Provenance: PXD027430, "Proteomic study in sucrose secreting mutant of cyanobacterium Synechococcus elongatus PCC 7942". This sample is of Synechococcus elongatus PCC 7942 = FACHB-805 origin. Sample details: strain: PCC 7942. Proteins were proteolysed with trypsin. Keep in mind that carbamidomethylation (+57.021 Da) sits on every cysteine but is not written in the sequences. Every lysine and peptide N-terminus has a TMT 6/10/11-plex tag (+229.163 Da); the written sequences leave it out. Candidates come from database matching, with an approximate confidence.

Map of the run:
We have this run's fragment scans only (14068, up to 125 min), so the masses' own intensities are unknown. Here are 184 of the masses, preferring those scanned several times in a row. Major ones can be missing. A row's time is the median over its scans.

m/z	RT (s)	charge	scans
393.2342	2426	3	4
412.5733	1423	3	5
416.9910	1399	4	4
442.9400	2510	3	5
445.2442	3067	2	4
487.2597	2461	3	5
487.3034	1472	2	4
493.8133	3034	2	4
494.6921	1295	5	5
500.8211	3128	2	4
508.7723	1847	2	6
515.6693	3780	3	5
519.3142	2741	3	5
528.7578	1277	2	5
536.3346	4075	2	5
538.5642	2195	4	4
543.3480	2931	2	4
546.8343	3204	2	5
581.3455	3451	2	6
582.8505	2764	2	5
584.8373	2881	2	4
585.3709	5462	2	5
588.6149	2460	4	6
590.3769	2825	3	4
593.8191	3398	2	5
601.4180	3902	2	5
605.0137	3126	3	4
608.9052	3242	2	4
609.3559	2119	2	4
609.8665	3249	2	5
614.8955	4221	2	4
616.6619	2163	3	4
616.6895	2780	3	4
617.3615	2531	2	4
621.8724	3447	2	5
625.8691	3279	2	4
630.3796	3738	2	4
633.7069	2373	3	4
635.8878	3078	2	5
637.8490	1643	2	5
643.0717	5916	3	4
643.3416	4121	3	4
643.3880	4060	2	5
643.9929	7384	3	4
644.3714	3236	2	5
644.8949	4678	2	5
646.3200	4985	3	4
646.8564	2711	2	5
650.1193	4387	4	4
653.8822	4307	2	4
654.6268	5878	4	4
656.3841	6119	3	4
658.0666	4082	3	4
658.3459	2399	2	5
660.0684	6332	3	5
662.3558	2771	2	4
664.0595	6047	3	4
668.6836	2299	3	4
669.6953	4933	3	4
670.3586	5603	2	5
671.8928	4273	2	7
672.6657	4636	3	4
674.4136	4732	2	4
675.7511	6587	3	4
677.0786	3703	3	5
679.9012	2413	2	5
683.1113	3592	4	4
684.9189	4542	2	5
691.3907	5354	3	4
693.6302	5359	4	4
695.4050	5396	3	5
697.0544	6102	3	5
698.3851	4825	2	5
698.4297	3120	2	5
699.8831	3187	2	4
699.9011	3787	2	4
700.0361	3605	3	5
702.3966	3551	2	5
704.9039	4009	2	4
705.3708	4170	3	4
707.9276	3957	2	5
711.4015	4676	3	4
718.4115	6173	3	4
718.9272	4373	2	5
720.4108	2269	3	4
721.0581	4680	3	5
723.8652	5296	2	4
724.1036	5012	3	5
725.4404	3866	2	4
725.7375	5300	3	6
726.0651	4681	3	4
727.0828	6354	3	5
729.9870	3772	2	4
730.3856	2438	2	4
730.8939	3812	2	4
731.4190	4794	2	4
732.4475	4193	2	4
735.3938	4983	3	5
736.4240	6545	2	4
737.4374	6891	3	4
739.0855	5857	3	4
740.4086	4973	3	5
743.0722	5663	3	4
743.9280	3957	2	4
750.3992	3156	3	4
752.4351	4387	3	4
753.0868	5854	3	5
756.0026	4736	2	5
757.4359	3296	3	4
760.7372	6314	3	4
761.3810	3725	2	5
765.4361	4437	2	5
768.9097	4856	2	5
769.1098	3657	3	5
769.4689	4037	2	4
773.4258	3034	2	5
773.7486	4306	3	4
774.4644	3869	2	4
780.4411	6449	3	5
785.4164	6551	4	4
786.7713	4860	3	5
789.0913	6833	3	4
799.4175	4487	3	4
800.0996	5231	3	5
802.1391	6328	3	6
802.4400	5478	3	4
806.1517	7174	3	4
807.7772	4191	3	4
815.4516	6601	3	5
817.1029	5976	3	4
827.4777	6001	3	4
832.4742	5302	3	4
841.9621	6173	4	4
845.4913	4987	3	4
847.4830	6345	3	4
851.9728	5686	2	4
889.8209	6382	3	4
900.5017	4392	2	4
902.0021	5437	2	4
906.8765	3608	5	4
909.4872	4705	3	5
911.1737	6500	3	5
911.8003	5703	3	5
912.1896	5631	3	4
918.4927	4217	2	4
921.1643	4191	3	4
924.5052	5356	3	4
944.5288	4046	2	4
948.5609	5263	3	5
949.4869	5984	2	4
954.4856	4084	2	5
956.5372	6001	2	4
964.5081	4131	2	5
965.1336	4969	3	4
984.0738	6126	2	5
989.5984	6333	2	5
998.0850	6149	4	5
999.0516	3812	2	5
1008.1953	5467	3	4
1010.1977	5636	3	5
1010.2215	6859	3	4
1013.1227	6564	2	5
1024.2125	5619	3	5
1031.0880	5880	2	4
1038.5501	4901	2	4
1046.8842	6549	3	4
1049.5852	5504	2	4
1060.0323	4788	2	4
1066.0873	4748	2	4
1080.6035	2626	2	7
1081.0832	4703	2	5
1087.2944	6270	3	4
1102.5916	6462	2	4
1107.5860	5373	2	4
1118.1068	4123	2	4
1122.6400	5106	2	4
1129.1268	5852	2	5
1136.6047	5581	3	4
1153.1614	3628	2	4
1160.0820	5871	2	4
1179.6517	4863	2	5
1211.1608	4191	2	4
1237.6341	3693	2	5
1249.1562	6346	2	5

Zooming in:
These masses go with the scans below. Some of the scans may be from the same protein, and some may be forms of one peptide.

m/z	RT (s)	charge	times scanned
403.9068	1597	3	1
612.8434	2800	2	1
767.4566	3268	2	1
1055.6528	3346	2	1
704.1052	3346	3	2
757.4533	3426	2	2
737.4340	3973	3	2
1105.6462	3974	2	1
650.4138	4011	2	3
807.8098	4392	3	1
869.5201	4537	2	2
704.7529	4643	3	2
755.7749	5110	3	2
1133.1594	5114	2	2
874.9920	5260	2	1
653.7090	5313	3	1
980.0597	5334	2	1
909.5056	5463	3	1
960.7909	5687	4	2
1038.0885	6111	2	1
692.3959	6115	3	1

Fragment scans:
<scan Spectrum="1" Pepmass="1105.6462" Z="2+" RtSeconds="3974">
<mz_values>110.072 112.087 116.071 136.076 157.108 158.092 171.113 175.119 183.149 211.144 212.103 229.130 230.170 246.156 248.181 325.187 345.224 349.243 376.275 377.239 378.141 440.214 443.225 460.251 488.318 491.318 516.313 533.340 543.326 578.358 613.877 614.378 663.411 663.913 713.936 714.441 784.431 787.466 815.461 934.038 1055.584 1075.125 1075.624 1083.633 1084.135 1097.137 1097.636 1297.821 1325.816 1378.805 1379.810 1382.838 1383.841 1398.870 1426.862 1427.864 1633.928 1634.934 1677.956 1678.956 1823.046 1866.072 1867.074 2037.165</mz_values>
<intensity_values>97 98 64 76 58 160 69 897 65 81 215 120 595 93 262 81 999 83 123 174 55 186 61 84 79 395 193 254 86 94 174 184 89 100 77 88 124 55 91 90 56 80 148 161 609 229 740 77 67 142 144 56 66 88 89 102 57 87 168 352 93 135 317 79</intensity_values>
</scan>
First choice: FRPTTPILAVTPNIDVAR
Confidence: firm
From: Pyruvate kinase (Synpcc7942_0098, Q31S39)
Fragment annotation: 112.087 R-17 immonium | 157.108 y1-18 | 158.092 y1-17 | 171.113 internal AV | 175.119 y1 | 183.149 internal PI-28 | 211.144 internal PI | 212.103 internal PN | 229.130 y2-17 | 230.170 tag ion | 246.156 y2 | 325.187 internal PNI | 345.224 y3 | 349.243 a1 | 377.239 b1 | 440.214 internal PNID | 443.225 y4-17 | 460.251 y4 | 516.313 b2-17 | 533.340 b2 | 613.877 b9^2 | 614.378 b9^2+i | 663.411 b10^2 | 663.913 b10^2+i | 713.936 b11^2 | 714.441 b11^2+i | 784.431 y7 | 815.461 b5-17 | 1055.584 y10 | 1097.137 precursor-17^2 | 1297.821 a10 | 1325.816 b10 | 1378.805 y13 | 1379.810 y13+i | 1398.870 a11 | 1426.862 b11 | 1427.864 b11+i | 1677.956 y16 | 1866.072 b15

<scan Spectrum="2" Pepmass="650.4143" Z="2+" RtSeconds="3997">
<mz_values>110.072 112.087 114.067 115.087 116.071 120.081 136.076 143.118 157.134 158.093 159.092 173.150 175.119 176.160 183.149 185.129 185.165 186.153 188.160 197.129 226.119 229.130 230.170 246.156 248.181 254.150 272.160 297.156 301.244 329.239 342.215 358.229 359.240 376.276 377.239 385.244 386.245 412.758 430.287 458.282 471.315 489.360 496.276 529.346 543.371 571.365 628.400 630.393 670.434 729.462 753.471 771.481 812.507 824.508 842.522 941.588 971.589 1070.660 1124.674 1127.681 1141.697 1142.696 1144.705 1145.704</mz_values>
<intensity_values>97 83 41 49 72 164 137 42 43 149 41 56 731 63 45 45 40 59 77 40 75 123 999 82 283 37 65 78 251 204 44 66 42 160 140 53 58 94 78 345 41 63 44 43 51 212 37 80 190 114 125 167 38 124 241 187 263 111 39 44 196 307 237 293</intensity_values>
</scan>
First choice: VEIVTAVIAR
Confidence: firm
From: Pyruvate kinase (Synpcc7942_0098, Q31S39)
Fragment annotation: 112.087 R-17 immonium | 157.134 internal IA-28 | 158.093 y1-17 | 175.119 y1 | 185.129 internal IA | 229.130 y2-17 | 230.170 tag ion | 246.156 y2 | 254.150 internal VTA-18 | 272.160 internal VTA | 301.244 a1 | 329.239 b1 | 342.215 y3-17 | 359.240 y3 | 385.244 internal IVTA | 430.287 a2 | 458.282 b2 | 529.346 y5 | 543.371 a3 | 571.365 b3 | 630.393 y6 | 670.434 b4 | 729.462 y7 | 753.471 b5-18 | 771.481 b5 | 824.508 b6-18 | 842.522 b6 | 941.588 b7 | 971.589 y9

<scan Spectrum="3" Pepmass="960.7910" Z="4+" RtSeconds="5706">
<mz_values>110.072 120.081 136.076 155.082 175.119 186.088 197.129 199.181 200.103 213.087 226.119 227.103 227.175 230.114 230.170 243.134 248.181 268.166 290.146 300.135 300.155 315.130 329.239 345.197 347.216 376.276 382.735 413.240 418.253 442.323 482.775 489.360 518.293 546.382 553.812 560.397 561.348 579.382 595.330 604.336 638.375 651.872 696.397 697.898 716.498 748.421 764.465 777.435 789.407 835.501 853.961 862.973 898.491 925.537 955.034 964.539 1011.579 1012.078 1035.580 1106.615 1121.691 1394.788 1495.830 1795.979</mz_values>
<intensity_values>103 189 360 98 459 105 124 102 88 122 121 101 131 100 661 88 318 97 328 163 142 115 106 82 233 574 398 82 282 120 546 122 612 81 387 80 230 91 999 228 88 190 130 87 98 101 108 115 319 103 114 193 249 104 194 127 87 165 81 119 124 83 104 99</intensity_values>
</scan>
First choice: VIHNAAEAATLAQGEILIATQTSADYIEAIRK
Confidence: firm
From: Pyruvate kinase (Synpcc7942_0098, Q31S39)
Fragment annotation: 110.072 H immonium | 136.076 Y immonium | 186.088 internal NA | 199.181 internal IL-28 | 200.103 internal AQ | 227.175 internal IL | 230.114 internal TQ | 230.170 tag ion | 243.134 internal EI | 300.155 internal GEI | 315.130 internal QGE | 329.239 b1 | 347.216 b4^2 | 376.276 y1 | 382.735 b5^2 | 413.240 internal GEIL | 418.253 b6^2 | 442.323 b2 | 482.775 b7^2 | 518.293 b8^2 | 553.812 b9^2 | 561.348 y7^2 | 579.382 b3 | 595.330 b10-18^2 | 604.336 b10^2 | 651.872 b11-18^2 | 696.397 b12^2 | 697.898 y10^2 | 716.498 y4 | 748.421 y11^2 | 764.465 b5 | 835.501 b6 | 853.961 y13-18^2 | 862.973 y13^2 | 898.491 y14^2 | 955.034 y15^2 | 964.539 b7 | 1011.579 y16^2 | 1012.078 y16^2+i | 1035.580 b8 | 1106.615 b9 | 1121.691 y7 | 1394.788 y10 | 1495.830 y11 | 1795.979 y14

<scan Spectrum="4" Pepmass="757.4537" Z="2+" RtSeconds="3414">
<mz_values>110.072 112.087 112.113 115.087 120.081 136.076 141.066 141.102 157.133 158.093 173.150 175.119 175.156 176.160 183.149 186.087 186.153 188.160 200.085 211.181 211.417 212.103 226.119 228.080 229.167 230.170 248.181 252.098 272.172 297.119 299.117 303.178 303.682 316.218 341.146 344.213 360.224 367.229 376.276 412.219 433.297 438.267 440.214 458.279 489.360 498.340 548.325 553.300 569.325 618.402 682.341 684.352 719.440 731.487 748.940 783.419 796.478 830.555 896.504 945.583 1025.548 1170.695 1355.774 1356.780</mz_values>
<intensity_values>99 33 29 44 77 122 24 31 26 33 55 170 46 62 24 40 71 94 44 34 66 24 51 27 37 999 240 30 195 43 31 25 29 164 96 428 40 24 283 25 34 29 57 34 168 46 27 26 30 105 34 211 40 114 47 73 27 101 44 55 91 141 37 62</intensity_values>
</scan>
First choice: NPQDVLEIK
Confidence: firm
From: Pyruvate kinase (Synpcc7942_0098, Q31S39)
Fragment annotation: 230.170 tag ion | 316.218 a1 | 341.146 internal PQD | 344.213 b1 | 376.276 y1 | 440.214 internal PQDV | 489.360 y2 | 553.300 internal PQDVL | 569.325 b3 | 618.402 y3 | 682.341 internal PQDVLE | 684.352 b4 | 731.487 y4 | 748.940 precursor-17^2 | 783.419 b5 | 830.555 y5 | 896.504 b6 | 945.583 y6 | 1025.548 b7 | 1170.695 y8

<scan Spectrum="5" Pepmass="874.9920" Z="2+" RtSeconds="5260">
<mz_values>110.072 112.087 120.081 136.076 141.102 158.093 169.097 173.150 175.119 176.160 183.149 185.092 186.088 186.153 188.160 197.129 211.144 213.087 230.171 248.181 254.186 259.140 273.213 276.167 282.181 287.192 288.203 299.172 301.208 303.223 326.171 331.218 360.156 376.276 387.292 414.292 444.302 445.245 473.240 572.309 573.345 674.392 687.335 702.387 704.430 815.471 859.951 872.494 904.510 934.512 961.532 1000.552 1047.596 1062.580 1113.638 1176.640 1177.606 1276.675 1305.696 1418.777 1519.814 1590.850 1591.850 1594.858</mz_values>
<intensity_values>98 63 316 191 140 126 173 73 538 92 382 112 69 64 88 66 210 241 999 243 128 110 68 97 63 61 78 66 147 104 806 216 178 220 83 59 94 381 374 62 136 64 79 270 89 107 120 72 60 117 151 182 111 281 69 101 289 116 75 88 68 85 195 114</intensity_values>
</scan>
First choice: TLEEIGQLFNVTR
Confidence: firm
From: RNA polymerase sigma factor SigA1 (sigA1, P38023)
Fragment annotation: 112.087 R-17 immonium | 120.081 F immonium | 158.093 y1-17 | 175.119 y1 | 230.171 tag ion | 259.140 y2-17 | 276.167 y2 | 299.172 internal IGQ | 303.223 a1 | 331.218 b1 | 444.302 b2 | 573.345 b3 | 674.392 a4 | 702.387 b4 | 815.471 b5 | 872.494 b6 | 934.512 y8 | 1000.552 b7 | 1047.596 y9 | 1113.638 b8 | 1176.640 y10 | 1418.777 y12

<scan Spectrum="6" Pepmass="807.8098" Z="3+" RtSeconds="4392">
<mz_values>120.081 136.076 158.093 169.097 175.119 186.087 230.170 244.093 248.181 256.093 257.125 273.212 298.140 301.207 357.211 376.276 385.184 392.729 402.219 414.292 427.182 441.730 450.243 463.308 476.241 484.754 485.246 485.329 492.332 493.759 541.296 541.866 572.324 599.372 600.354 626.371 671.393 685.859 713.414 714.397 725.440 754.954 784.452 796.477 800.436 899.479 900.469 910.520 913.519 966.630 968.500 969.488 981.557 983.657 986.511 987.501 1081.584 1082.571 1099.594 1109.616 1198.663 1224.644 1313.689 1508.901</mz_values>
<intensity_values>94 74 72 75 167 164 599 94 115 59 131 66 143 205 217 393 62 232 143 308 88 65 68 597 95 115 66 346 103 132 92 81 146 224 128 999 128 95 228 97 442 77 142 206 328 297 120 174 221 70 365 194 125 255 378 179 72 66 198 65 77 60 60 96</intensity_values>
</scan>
First choice: GDLGVELPAEEVPILQKR
Confidence: good
From: Pyruvate kinase (Synpcc7942_0098, Q31S39)
Fragment annotation: 158.093 y1-17 | 175.119 y1 | 230.170 tag ion | 402.219 b2 | 492.332 y6^2 | 541.866 y7^2 | 572.324 b4 | 671.393 b5 | 754.954 y11^2 | 800.436 b6 | 913.519 b7 | 966.630 y6-17 | 983.657 y6 | 1508.901 y11

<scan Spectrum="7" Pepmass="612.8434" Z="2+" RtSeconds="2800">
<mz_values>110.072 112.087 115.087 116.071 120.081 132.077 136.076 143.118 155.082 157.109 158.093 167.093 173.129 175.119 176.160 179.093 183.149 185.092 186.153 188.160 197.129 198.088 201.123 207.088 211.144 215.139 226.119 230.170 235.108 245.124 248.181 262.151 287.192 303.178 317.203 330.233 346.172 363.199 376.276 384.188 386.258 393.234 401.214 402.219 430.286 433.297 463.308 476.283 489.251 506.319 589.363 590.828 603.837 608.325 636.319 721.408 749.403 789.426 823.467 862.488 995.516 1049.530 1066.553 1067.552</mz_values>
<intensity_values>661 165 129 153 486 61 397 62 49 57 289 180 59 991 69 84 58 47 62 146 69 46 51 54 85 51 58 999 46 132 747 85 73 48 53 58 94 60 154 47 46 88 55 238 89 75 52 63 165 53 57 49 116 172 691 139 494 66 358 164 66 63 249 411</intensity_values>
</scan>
First choice: GDSFILTSR
Confidence: firm
From: Pyruvate kinase (Synpcc7942_0098, Q31S39)
Fragment annotation: 112.087 R-17 immonium | 120.081 F immonium | 157.109 y1-18 | 158.093 y1-17 | 175.119 y1 | 197.129 internal LT-18 | 215.139 internal LT | 230.170 tag ion | 235.108 internal SF | 245.124 y2-17 | 262.151 y2 | 287.192 b1 | 346.172 y3-17 | 363.199 y3 | 402.219 b2 | 476.283 y4 | 489.251 b3 | 589.363 y5 | 603.837 precursor-18^2 | 608.325 a4 | 636.319 b4 | 721.408 a5 | 749.403 b5 | 823.467 y7 | 862.488 b6

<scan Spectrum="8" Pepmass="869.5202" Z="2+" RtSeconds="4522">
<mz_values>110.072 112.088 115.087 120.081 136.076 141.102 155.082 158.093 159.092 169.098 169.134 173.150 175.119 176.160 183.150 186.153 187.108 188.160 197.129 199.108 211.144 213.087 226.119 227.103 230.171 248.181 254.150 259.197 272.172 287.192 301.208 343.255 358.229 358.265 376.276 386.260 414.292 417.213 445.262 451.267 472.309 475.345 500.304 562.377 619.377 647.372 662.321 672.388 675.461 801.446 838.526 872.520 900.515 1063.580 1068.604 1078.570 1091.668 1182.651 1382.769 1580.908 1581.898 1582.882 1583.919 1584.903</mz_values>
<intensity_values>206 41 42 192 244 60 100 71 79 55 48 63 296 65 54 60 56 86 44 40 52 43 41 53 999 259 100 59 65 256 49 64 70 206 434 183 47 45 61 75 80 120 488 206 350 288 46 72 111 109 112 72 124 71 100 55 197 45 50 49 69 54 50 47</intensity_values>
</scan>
First choice: GVNFPGVYLSVK
Confidence: firm
From: Pyruvate kinase (Synpcc7942_0098, Q31S39)
Fragment annotation: 120.081 F immonium | 136.076 Y immonium | 155.082 internal PG | 169.098 internal SV-18 | 187.108 internal SV | 230.171 tag ion | 254.150 internal PGV | 259.197 a1 | 287.192 b1 | 358.265 a2 | 376.276 y1 | 386.260 b2 | 417.213 internal PGVY | 472.309 a3 | 475.345 y2 | 500.304 b3 | 562.377 y3 | 619.377 a4 | 647.372 b4 | 675.461 y4 | 801.446 b6 | 838.526 y5 | 872.520 a7 | 900.515 b7 | 1063.580 b8 | 1091.668 y8

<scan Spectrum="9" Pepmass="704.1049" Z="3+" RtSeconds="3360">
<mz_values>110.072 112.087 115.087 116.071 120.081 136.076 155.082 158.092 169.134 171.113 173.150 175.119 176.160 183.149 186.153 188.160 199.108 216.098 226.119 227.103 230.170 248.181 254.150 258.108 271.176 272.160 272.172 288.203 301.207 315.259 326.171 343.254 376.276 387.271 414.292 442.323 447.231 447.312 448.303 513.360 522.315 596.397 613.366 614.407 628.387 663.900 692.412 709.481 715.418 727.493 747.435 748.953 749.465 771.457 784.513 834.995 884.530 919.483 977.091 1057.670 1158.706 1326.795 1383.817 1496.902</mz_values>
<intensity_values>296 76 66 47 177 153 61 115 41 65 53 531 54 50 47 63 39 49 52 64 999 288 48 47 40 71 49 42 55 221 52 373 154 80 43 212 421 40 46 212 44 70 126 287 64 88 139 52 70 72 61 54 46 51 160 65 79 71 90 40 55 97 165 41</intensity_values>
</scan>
First choice: IVATIGPATSKPEVLR
Confidence: firm
From: Pyruvate kinase (Synpcc7942_0098, Q31S39)
Fragment annotation: 112.087 R-17 immonium | 155.082 internal GP | 158.092 y1-17 | 171.113 internal VA | 175.119 y1 | 199.108 internal PE-28 | 226.119 internal GPA | 227.103 internal PE | 230.170 tag ion | 254.150 internal VAT-18 | 271.176 y2-17 | 272.160 internal VAT | 288.203 y2 | 315.259 a1 | 326.171 internal PEV | 343.254 b1 | 387.271 y3 | 442.323 b2 | 513.360 b3 | 596.397 b4-18 | 613.366 y5 | 614.407 b4 | 663.900 y10^2 | 692.412 y11^2 | 709.481 b5-18 | 727.493 b5 | 748.953 y12^2 | 784.513 b6 | 834.995 y14^2 | 884.530 y15^2 | 1158.706 y8 | 1326.795 y10 | 1383.817 y11 | 1496.902 y12

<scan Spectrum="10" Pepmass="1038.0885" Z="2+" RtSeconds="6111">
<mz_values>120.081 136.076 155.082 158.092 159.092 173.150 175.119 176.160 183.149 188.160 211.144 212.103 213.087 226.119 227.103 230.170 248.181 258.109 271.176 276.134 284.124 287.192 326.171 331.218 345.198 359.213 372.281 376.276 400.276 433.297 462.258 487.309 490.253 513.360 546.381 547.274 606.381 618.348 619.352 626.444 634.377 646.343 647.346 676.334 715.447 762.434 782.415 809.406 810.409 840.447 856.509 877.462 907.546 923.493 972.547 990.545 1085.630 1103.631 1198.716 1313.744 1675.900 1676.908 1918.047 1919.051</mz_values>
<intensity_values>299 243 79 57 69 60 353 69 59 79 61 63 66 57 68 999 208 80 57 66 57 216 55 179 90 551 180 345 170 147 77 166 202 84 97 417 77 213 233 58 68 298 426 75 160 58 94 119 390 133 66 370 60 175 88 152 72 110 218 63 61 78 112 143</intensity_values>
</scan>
First choice: GLSFQDLIQEGSLGLIR
Confidence: firm
From: RNA polymerase sigma factor SigA1 (sigA1, P38023)
Fragment annotation: 120.081 F immonium | 158.092 y1-17 | 175.119 y1 | 230.170 tag ion | 271.176 y2-17 | 287.192 b1 | 372.281 a2 | 400.276 b2 | 487.309 b3 | 606.381 a4 | 634.377 b4 | 715.447 y7 | 762.434 b5 | 877.462 b6 | 972.547 y9 | 990.545 b7 | 1085.630 y10 | 1103.631 b8 | 1198.716 y11 | 1313.744 y12 | 1675.900 y15 | 1676.908 y15+i

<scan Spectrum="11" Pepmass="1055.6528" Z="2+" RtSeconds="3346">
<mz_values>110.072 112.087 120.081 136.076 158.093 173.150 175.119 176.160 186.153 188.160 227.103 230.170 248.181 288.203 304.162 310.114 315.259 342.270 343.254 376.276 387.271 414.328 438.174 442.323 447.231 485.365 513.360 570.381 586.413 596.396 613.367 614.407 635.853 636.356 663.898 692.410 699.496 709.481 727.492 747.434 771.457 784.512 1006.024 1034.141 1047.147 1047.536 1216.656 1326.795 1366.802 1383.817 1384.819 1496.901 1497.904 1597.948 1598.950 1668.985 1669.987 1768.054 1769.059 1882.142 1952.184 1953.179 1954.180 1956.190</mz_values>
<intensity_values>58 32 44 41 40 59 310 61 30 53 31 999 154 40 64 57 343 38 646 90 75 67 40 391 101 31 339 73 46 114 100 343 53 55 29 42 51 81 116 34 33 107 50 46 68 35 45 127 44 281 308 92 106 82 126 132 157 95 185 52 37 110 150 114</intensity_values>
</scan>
Same neutral mass as scan 9, in a different charge state and at about the same time. The peaks in common include that scan's y2, y3, y5, y10, y10^2, y11, y11^2 and y12.
First choice: IVATIGPATSKPEVLR
Confidence: firm
From: Pyruvate kinase (Synpcc7942_0098, Q31S39)
Fragment annotation: 112.087 R-17 immonium | 158.093 y1-17 | 175.119 y1 | 227.103 internal PE | 230.170 tag ion | 288.203 y2 | 315.259 a1 | 343.254 b1 | 387.271 y3 | 414.328 a2 | 442.323 b2 | 485.365 a3 | 513.360 b3 | 586.413 a4 | 596.396 b4-18 | 613.367 y5 | 614.407 b4 | 663.898 y10^2 | 692.410 y11^2 | 699.496 a5 | 709.481 b5-18 | 727.492 b5 | 784.512 b6 | 1047.147 precursor-17^2 | 1326.795 y10 | 1366.802 y11-17 | 1383.817 y11 | 1384.819 y11+i | 1496.901 y12 | 1497.904 y12+i | 1597.948 y13 | 1598.950 y13+i | 1668.985 y14 | 1669.987 y14+i | 1768.054 y15 | 1769.059 y15+i

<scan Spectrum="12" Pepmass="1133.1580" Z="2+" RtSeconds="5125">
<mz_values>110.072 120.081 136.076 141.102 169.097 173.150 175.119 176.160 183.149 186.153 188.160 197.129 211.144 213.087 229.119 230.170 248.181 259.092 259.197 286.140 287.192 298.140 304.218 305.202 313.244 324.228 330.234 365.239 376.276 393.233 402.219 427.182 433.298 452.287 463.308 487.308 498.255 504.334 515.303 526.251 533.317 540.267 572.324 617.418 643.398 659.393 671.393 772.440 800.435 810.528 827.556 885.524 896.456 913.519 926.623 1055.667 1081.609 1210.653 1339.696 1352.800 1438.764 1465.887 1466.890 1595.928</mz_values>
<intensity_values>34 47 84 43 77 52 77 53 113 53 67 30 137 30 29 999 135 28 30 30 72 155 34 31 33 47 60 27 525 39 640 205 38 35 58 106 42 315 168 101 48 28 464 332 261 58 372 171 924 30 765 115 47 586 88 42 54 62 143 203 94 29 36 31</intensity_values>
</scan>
Compared with scan 6, the neutral mass is about 156.11 Da lighter. Recurring here: that scan's b2, b4, b5, b6 and b7. Shifted by that mass: that scan's y6 to 827.556 (y5 here), y11 to 1352.800 (y10 here).
First choice: GDLGVELPAEEVPILQK
Confidence: firm
From: Pyruvate kinase (Synpcc7942_0098, Q31S39)
Fragment annotation: 141.102 internal PA-28 | 169.097 internal PA | 183.149 internal LP-28 | 197.129 internal VP | 211.144 internal LP | 229.119 internal DL | 230.170 tag ion | 259.092 internal EE | 259.197 a1 | 286.140 internal DLG | 287.192 b1 | 298.140 internal PAE | 324.228 internal PIL | 376.276 y1 | 402.219 b2 | 427.182 internal PAEE | 452.287 internal PILQ | 487.308 a3 | 504.334 y2 | 515.303 b3 | 526.251 internal PAEEV | 572.324 b4 | 617.418 y3 | 643.398 a5 | 671.393 b5 | 772.440 a6 | 800.435 b6 | 810.528 y5-17 | 827.556 y5 | 885.524 a7 | 913.519 b7 | 926.623 y6 | 1055.667 y7 | 1081.609 b9 | 1210.653 b10 | 1339.696 b11 | 1352.800 y10 | 1438.764 b12 | 1465.887 y11 | 1466.890 y11+i

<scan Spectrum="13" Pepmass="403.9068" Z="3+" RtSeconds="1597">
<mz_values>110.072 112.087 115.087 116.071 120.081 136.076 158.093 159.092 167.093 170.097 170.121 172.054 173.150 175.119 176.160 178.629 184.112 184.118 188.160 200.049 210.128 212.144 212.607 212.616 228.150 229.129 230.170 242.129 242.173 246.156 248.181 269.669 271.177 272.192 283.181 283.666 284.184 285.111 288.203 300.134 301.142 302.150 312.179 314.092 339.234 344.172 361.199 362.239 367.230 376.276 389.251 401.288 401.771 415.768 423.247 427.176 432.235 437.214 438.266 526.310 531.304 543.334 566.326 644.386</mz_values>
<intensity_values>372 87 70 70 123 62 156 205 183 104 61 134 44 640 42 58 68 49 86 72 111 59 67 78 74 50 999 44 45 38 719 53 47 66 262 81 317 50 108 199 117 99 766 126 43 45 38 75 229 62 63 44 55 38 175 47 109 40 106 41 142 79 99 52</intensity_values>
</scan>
First choice: HAQIVAWR
Confidence: firm
From: Peptidase M20D, amidohydrolase (Synpcc7942_0256, Q31RN1)
Fragment annotation: 110.072 H immonium | 112.087 R-17 immonium | 158.093 y1-17 | 159.092 W immonium | 175.119 y1 | 184.118 b1^2 | 230.170 tag ion | 283.666 b3^2 | 339.234 a1 | 344.172 y2-17 | 361.199 y2 | 367.230 b1 | 432.235 y3 | 438.266 b2 | 531.304 y4 | 566.326 b3 | 644.386 y5

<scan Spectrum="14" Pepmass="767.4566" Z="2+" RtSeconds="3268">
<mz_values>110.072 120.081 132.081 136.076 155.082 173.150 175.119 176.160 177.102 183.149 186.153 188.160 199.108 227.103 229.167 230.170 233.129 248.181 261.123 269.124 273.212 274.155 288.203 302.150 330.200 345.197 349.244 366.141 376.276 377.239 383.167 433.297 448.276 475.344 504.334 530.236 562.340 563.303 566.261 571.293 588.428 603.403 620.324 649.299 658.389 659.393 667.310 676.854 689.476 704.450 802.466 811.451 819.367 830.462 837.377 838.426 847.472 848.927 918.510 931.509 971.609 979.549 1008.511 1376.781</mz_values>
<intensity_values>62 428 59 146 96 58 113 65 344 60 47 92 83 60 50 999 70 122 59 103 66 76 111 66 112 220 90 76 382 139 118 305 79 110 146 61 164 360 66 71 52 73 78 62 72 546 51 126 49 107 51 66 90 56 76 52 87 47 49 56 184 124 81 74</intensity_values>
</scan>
First choice: FADGPITVQK
Confidence: firm
From: Pyruvate kinase (Synpcc7942_0098, Q31S39)
Fragment annotation: 120.081 F immonium | 230.170 tag ion | 349.244 a1 | 376.276 y1 | 377.239 b1 | 448.276 b2 | 504.334 y2 | 563.303 b3 | 603.403 y3 | 620.324 b4 | 704.450 y4 | 802.466 a6 | 830.462 b6 | 931.509 b7 | 971.609 y7

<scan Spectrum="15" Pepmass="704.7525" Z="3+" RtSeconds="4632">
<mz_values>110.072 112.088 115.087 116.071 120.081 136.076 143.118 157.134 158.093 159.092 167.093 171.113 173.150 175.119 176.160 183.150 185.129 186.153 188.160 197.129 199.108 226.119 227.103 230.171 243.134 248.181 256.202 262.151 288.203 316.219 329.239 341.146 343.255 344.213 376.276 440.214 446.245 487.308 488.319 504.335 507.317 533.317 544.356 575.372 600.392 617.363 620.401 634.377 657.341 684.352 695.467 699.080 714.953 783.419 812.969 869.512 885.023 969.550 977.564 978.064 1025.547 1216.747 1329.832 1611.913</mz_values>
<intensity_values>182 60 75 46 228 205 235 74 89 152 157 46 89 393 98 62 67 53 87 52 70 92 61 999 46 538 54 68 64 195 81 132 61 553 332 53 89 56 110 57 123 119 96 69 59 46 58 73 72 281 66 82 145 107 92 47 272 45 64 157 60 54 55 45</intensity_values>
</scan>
Relative to scan 4, this peptide measures about 598.34 Da heavier. Recurring here: scan 4's b1, b4, b5 and b7. Shifted by that mass: that scan's y3 to 1216.747 (y8 here), y4 to 1329.832 (y9 here).
First choice: NPQDVLEIKELISR
Confidence: firm
From: Pyruvate kinase (Synpcc7942_0098, Q31S39)
Fragment annotation: 112.088 R-17 immonium | 158.093 y1-17 | 175.119 y1 | 230.171 tag ion | 262.151 y2 | 316.219 a1 | 341.146 internal PQD | 344.213 b1 | 440.214 internal PQDV | 488.319 y4 | 544.356 y7^2 | 600.392 internal EIK | 617.363 y5 | 684.352 b4 | 699.080 precursor-17^3 | 714.953 y10^2 | 783.419 b5 | 812.969 b10^2 | 869.512 b11^2 | 885.023 y13^2 | 1025.547 b7 | 1216.747 y8 | 1329.832 y9

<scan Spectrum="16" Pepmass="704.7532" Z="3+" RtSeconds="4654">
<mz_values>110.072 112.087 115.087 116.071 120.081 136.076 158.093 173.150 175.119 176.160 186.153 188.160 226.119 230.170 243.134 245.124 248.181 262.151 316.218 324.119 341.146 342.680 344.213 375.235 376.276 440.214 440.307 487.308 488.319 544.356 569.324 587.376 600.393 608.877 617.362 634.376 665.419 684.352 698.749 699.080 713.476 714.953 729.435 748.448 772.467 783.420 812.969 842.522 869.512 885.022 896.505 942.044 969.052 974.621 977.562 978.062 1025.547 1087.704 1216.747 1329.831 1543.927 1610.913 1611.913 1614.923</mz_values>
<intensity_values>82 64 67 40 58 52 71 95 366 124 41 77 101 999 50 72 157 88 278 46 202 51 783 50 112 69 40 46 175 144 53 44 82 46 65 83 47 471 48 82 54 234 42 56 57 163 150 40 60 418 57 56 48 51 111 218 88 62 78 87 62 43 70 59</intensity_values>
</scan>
Same precursor as scan 15 and at about the same time. Recurring here: scan 15's y2, y4, y5, y7^2, y8, y9, y10^2 and y13^2.
First choice: NPQDVLEIKELISR
Confidence: firm
From: Pyruvate kinase (Synpcc7942_0098, Q31S39)
Fragment annotation: 112.087 R-17 immonium | 158.093 y1-17 | 175.119 y1 | 226.119 internal PQ | 230.170 tag ion | 243.134 internal LE | 245.124 y2-17 | 262.151 y2 | 316.218 a1 | 341.146 internal PQD | 344.213 b1 | 375.235 y3 | 440.214 internal PQDV | 487.308 internal KE | 488.319 y4 | 544.356 y7^2 | 569.324 b3 | 600.393 internal EIK | 608.877 y8^2 | 617.362 y5 | 665.419 y9^2 | 684.352 b4 | 698.749 precursor-18^3 | 699.080 precursor-17^3 | 713.476 internal LEIK | 714.953 y10^2 | 729.435 internal EIKE | 748.448 b9^2 | 772.467 y11^2 | 783.420 b5 | 812.969 b10^2 | 869.512 b11^2 | 885.022 y13^2 | 896.505 b6 | 974.621 y6 | 1025.547 b7 | 1087.704 y7 | 1216.747 y8 | 1329.831 y9 | 1543.927 y11

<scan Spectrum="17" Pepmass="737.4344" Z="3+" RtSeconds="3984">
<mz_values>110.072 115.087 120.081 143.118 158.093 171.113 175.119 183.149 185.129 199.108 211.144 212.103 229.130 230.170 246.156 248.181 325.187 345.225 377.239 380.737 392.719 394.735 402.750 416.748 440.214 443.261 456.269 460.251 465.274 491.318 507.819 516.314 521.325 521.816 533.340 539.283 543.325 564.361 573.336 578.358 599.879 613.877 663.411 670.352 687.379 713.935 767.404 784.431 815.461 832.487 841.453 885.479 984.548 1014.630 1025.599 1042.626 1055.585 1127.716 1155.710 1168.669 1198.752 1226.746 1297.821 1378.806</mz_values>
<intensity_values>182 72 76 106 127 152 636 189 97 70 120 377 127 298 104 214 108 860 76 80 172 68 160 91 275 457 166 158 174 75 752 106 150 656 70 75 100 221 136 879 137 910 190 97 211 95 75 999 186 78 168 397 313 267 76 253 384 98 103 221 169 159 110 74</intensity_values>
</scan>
Same neutral mass as scan 1, at another charge and at about the same time. The peaks in common include that scan's b11^2, y1, y2, y3, y4, y7, y10 and y13.
First choice: FRPTTPILAVTPNIDVAR
Confidence: firm
From: Pyruvate kinase (Synpcc7942_0098, Q31S39)
Fragment annotation: 120.081 F immonium | 143.118 internal AV-28 | 158.093 y1-17 | 171.113 internal AV | 175.119 y1 | 183.149 internal PI-28 | 185.129 internal LA | 199.108 internal PT | 211.144 internal PI | 212.103 internal PN | 229.130 y2-17 | 230.170 tag ion | 246.156 y2 | 325.187 internal PNI | 345.225 y3 | 377.239 b1 | 392.719 y7^2 | 416.748 b5^2 | 440.214 internal PNID | 456.269 b6-18^2 | 460.251 y4 | 465.274 b6^2 | 516.314 b2-17 | 521.816 b7^2 | 533.340 b2 | 539.283 internal PNIDV | 573.336 y5 | 578.358 b8^2 | 613.877 b9^2 | 663.411 b10^2 | 670.352 y6-17 | 687.379 y6 | 713.935 b11^2 | 767.404 y7-17 | 784.431 y7 | 815.461 b5-17 | 832.487 b5 | 885.479 y8 | 984.548 y9 | 1014.630 a7 | 1025.599 b7-17 | 1042.626 b7 | 1055.585 y10 | 1127.716 a8 | 1155.710 b8 | 1168.669 y11 | 1198.752 a9 | 1226.746 b9 | 1378.806 y13

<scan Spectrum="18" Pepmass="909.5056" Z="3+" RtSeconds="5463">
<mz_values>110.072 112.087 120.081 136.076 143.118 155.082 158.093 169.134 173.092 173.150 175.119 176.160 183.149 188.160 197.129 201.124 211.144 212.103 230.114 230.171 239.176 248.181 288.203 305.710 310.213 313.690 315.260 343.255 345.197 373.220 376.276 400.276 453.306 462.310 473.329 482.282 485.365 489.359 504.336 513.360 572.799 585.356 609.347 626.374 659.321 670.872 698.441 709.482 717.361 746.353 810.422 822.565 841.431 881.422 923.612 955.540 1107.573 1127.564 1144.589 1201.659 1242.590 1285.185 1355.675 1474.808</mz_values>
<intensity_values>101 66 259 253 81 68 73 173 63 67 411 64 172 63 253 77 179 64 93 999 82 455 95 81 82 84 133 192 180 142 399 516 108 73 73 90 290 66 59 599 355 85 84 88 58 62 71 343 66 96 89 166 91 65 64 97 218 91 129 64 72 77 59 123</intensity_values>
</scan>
First choice: LGIPVITATQMLDSMVSNPRPTR
Confidence: good
From: Pyruvate kinase (Synpcc7942_0098, Q31S39)
Fragment annotation: 112.087 R-17 immonium | 155.082 internal TA-18 | 158.093 y1-17 | 169.134 internal PV-28 | 173.092 internal TA | 175.119 y1 | 183.149 internal IP-28 | 197.129 internal PV | 211.144 internal IP | 212.103 internal NP | 230.114 internal TQ | 230.171 tag ion | 310.213 internal IPV | 313.690 y5^2 | 315.260 a1 | 343.255 b1 | 373.220 y3 | 400.276 b2 | 485.365 a3 | 513.360 b3 | 572.799 y10^2 | 609.347 y5-17 | 626.374 y5 | 709.482 b5 | 810.422 y7-17 | 822.565 b6 | 923.612 b7 | 1107.573 y20^2 | 1127.564 y10-17 | 1144.589 y10 | 1242.590 y11-17 | 1355.675 y12-17

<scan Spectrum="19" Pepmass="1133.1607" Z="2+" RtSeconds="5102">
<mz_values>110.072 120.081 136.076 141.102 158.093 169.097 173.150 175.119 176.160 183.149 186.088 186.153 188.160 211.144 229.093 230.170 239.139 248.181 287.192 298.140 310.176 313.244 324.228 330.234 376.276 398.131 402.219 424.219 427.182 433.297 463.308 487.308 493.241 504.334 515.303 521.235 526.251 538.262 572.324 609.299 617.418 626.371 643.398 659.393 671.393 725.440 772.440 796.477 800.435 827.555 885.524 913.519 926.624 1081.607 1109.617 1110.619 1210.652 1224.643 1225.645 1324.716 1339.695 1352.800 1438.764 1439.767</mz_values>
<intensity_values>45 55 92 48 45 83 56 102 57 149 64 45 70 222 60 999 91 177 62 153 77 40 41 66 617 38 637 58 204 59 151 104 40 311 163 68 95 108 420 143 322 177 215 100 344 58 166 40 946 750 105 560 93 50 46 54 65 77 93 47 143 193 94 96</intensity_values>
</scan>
The same precursor as scan 12 and at about the same time. The peaks in common include that scan's b11, b12, y1, y2, y3, y5, y6 and y10.
First choice: GDLGVELPAEEVPILQK
Confidence: firm
From: Pyruvate kinase (Synpcc7942_0098, Q31S39)
Fragment annotation: 141.102 internal PA-28 | 169.097 internal PA | 183.149 internal LP-28 | 211.144 internal LP | 230.170 tag ion | 287.192 b1 | 298.140 internal PAE | 324.228 internal PIL | 376.276 y1 | 402.219 b2 | 427.182 internal PAEE | 487.308 a3 | 504.334 y2 | 515.303 b3 | 526.251 internal PAEEV | 572.324 b4 | 617.418 y3 | 643.398 a5 | 671.393 b5 | 772.440 a6 | 800.435 b6 | 827.555 y5 | 885.524 a7 | 913.519 b7 | 926.624 y6 | 1081.607 b9 | 1210.652 b10 | 1339.695 b11 | 1352.800 y10 | 1438.764 b12 | 1439.767 b12+i

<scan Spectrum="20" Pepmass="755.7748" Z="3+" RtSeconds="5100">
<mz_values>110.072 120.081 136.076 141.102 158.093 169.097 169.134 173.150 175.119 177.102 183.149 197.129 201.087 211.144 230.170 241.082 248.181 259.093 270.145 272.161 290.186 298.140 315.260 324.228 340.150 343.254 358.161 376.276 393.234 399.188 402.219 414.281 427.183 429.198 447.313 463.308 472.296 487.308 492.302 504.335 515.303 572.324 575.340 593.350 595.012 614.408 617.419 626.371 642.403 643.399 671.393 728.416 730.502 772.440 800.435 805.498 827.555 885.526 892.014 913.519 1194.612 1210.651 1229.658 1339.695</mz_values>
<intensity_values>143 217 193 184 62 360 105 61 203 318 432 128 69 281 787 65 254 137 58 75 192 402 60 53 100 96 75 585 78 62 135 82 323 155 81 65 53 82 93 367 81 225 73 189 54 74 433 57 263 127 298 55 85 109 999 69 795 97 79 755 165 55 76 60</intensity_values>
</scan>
The same neutral mass as scan 12, at another charge and at about the same time. Shared peaks include scan 12's b6, b7, b10, b11, y1, y2, y3 and y5.
First choice: GDLGVELPAEEVPILQK
Confidence: firm
From: Pyruvate kinase (Synpcc7942_0098, Q31S39)
Fragment annotation: 141.102 internal PA-28 | 169.097 internal PA | 169.134 internal VP-28 | 183.149 internal LP-28 | 197.129 internal VP | 201.087 internal AE | 211.144 internal LP | 230.170 tag ion | 241.082 internal EE-18 | 259.093 internal EE | 298.140 internal PAE | 324.228 internal PIL | 340.150 internal EEV-18 | 358.161 internal EEV | 376.276 y1 | 402.219 b2 | 414.281 y5^2 | 427.183 internal PAEE | 429.198 internal AEEV | 487.308 a3 | 504.335 y2 | 515.303 b3 | 572.324 b4 | 617.419 y3 | 643.399 a5 | 671.393 b5 | 730.502 y4 | 772.440 a6 | 800.435 b6 | 827.555 y5 | 885.526 a7 | 913.519 b7 | 1210.651 b10 | 1339.695 b11

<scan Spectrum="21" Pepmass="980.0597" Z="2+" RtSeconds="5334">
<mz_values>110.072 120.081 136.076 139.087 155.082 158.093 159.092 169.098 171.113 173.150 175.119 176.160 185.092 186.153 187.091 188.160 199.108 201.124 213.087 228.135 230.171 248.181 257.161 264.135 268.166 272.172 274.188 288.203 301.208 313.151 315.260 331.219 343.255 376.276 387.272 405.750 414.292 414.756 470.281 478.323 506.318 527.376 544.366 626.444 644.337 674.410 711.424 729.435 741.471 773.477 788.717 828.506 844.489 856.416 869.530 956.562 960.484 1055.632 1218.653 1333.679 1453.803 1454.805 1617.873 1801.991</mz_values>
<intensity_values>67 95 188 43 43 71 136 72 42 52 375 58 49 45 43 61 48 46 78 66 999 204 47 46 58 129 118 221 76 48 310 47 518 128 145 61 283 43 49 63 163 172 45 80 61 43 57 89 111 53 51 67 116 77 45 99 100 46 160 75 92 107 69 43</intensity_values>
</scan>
First choice: LYPAVINDSAIADLVR
Confidence: firm
From: Peptidase M20D, amidohydrolase (Synpcc7942_0256, Q31RN1)
Fragment annotation: 136.076 Y immonium | 158.093 y1-17 | 175.119 y1 | 230.171 tag ion | 257.161 y2-17 | 268.166 internal PAV | 274.188 y2 | 315.260 a1 | 343.255 b1 | 387.272 y3 | 478.323 a2 | 506.318 b2 | 674.410 b4 | 773.477 b5 | 844.489 y8 | 1453.803 y14 | 1454.805 y14+i

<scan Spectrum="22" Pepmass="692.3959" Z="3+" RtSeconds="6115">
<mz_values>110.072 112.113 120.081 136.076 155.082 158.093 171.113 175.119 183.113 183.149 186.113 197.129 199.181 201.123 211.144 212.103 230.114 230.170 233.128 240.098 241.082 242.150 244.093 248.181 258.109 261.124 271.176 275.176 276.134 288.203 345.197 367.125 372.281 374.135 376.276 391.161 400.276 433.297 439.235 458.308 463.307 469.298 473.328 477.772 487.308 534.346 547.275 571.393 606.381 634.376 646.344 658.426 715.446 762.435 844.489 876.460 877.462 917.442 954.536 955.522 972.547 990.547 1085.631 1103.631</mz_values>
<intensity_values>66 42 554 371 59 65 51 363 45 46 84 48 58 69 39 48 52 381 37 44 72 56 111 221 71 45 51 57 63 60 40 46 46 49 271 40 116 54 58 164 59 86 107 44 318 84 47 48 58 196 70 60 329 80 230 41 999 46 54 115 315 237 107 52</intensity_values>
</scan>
The same neutral mass as scan 10, at another charge and at about the same time. Recurring here: that scan's b5, b6, b7, b8, y1, y7, y9 and y10.
First choice: GLSFQDLIQEGSLGLIR
Confidence: firm
From: RNA polymerase sigma factor SigA1 (sigA1, P38023)
Fragment annotation: 120.081 F immonium | 158.093 y1-17 | 171.113 internal LG | 175.119 y1 | 183.113 internal LS-18 | 201.123 internal LS | 230.114 internal QE-28 | 230.170 tag ion | 240.098 internal QE-18 | 242.150 internal IQ | 244.093 internal QD | 258.109 internal QE | 271.176 y2-17 | 276.134 internal FQ | 288.203 y2 | 372.281 a2 | 391.161 internal FQD | 400.276 b2 | 458.308 y4 | 469.298 b3-18 | 477.772 y9-18^2 | 487.308 b3 | 571.393 y5 | 606.381 a4 | 634.376 b4 | 658.426 y6 | 715.446 y7 | 762.435 b5 | 844.489 y8 | 877.462 b6 | 954.536 y9-18 | 955.522 y9-17 | 972.547 y9 | 990.547 b7 | 1085.631 y10 | 1103.631 b8

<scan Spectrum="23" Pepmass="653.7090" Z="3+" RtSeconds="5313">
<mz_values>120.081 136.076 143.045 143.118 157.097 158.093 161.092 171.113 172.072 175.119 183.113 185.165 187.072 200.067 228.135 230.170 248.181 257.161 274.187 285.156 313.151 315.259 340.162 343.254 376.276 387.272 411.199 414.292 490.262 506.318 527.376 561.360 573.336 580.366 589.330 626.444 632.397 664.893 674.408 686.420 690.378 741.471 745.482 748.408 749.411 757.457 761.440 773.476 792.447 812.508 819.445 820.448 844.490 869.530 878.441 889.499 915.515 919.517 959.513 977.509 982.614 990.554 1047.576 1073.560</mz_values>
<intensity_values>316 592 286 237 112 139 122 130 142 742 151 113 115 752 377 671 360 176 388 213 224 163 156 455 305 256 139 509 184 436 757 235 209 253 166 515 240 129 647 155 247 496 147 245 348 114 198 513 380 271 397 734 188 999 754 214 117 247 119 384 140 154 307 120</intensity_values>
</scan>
Same neutral mass as scan 21, in a different charge state and at about the same time. The peaks in common include scan 21's b1, b2, b4, b5, y1, y2, y3 and y8.
First choice: LYPAVINDSAIADLVR
Confidence: firm
From: Peptidase M20D, amidohydrolase (Synpcc7942_0256, Q31RN1)
Fragment annotation: 136.076 Y immonium | 158.093 y1-17 | 175.119 y1 | 230.170 tag ion | 257.161 y2-17 | 274.187 y2 | 315.259 a1 | 343.254 b1 | 387.272 y3 | 506.318 b2 | 573.336 y5 | 674.408 b4 | 686.420 y6 | 745.482 a5 | 757.457 y7 | 773.476 b5 | 844.490 y8 | 959.513 y9 | 1073.560 y10

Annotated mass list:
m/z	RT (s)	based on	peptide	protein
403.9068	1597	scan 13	HAQIVAWR	Peptidase M20D, amidohydrolase (Q31RN1)
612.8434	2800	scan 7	GDSFILTSR	Pyruvate kinase (Q31S39)
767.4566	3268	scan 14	FADGPITVQK	Pyruvate kinase (Q31S39)
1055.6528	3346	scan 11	IVATIGPATSKPEVLR	Pyruvate kinase (Q31S39)
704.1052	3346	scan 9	IVATIGPATSKPEVLR	Pyruvate kinase (Q31S39)
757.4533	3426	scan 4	NPQDVLEIK	Pyruvate kinase (Q31S39)
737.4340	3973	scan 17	FRPTTPILAVTPNIDVAR	Pyruvate kinase (Q31S39)
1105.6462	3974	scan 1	FRPTTPILAVTPNIDVAR	Pyruvate kinase (Q31S39)
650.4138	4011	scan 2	VEIVTAVIAR	Pyruvate kinase (Q31S39)
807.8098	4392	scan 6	GDLGVELPAEEVPILQKR	Pyruvate kinase (Q31S39)
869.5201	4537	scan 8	GVNFPGVYLSVK	Pyruvate kinase (Q31S39)
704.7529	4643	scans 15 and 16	NPQDVLEIKELISR	Pyruvate kinase (Q31S39)
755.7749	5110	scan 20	GDLGVELPAEEVPILQK	Pyruvate kinase (Q31S39)
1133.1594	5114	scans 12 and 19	GDLGVELPAEEVPILQK	Pyruvate kinase (Q31S39)
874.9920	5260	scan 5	TLEEIGQLFNVTR	sigA1
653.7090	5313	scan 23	LYPAVINDSAIADLVR	Peptidase M20D, amidohydrolase (Q31RN1)
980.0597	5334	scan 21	LYPAVINDSAIADLVR	Peptidase M20D, amidohydrolase (Q31RN1)
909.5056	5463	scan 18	LGIPVITATQMLDSMVSNPRPTR	Pyruvate kinase (Q31S39)
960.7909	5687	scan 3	VIHNAAEAATLAQGEILIATQTSADYIEAIRK	Pyruvate kinase (Q31S39)
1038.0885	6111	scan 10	GLSFQDLIQEGSLGLIR	sigA1
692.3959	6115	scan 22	GLSFQDLIQEGSLGLIR	sigA1

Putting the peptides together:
- Scans 1, 2, 3, 4, 6, 7, 8, 9, 11, 12, 14, 15, 16, 17, 18, 19 and 20: 12 peptides of Pyruvate kinase (Synpcc7942_0098, Q31S39). These scans cover residues 12-27, 83-101, 163-174, 202-215, 250-267, 275-297, 393-410, 471-480 and 495-526 of its 594 residues.
- Scans 5, 10 and 22: 2 peptides of RNA polymerase sigma factor SigA1 (sigA1, P38023). These scans cover residues 186-202 and 359-371 of its 399 residues.
- Scans 13, 21 and 23: 2 peptides of Peptidase M20D, amidohydrolase (Synpcc7942_0256, Q31RN1). These scans cover residues 30-37 and 313-328 of its 408 residues.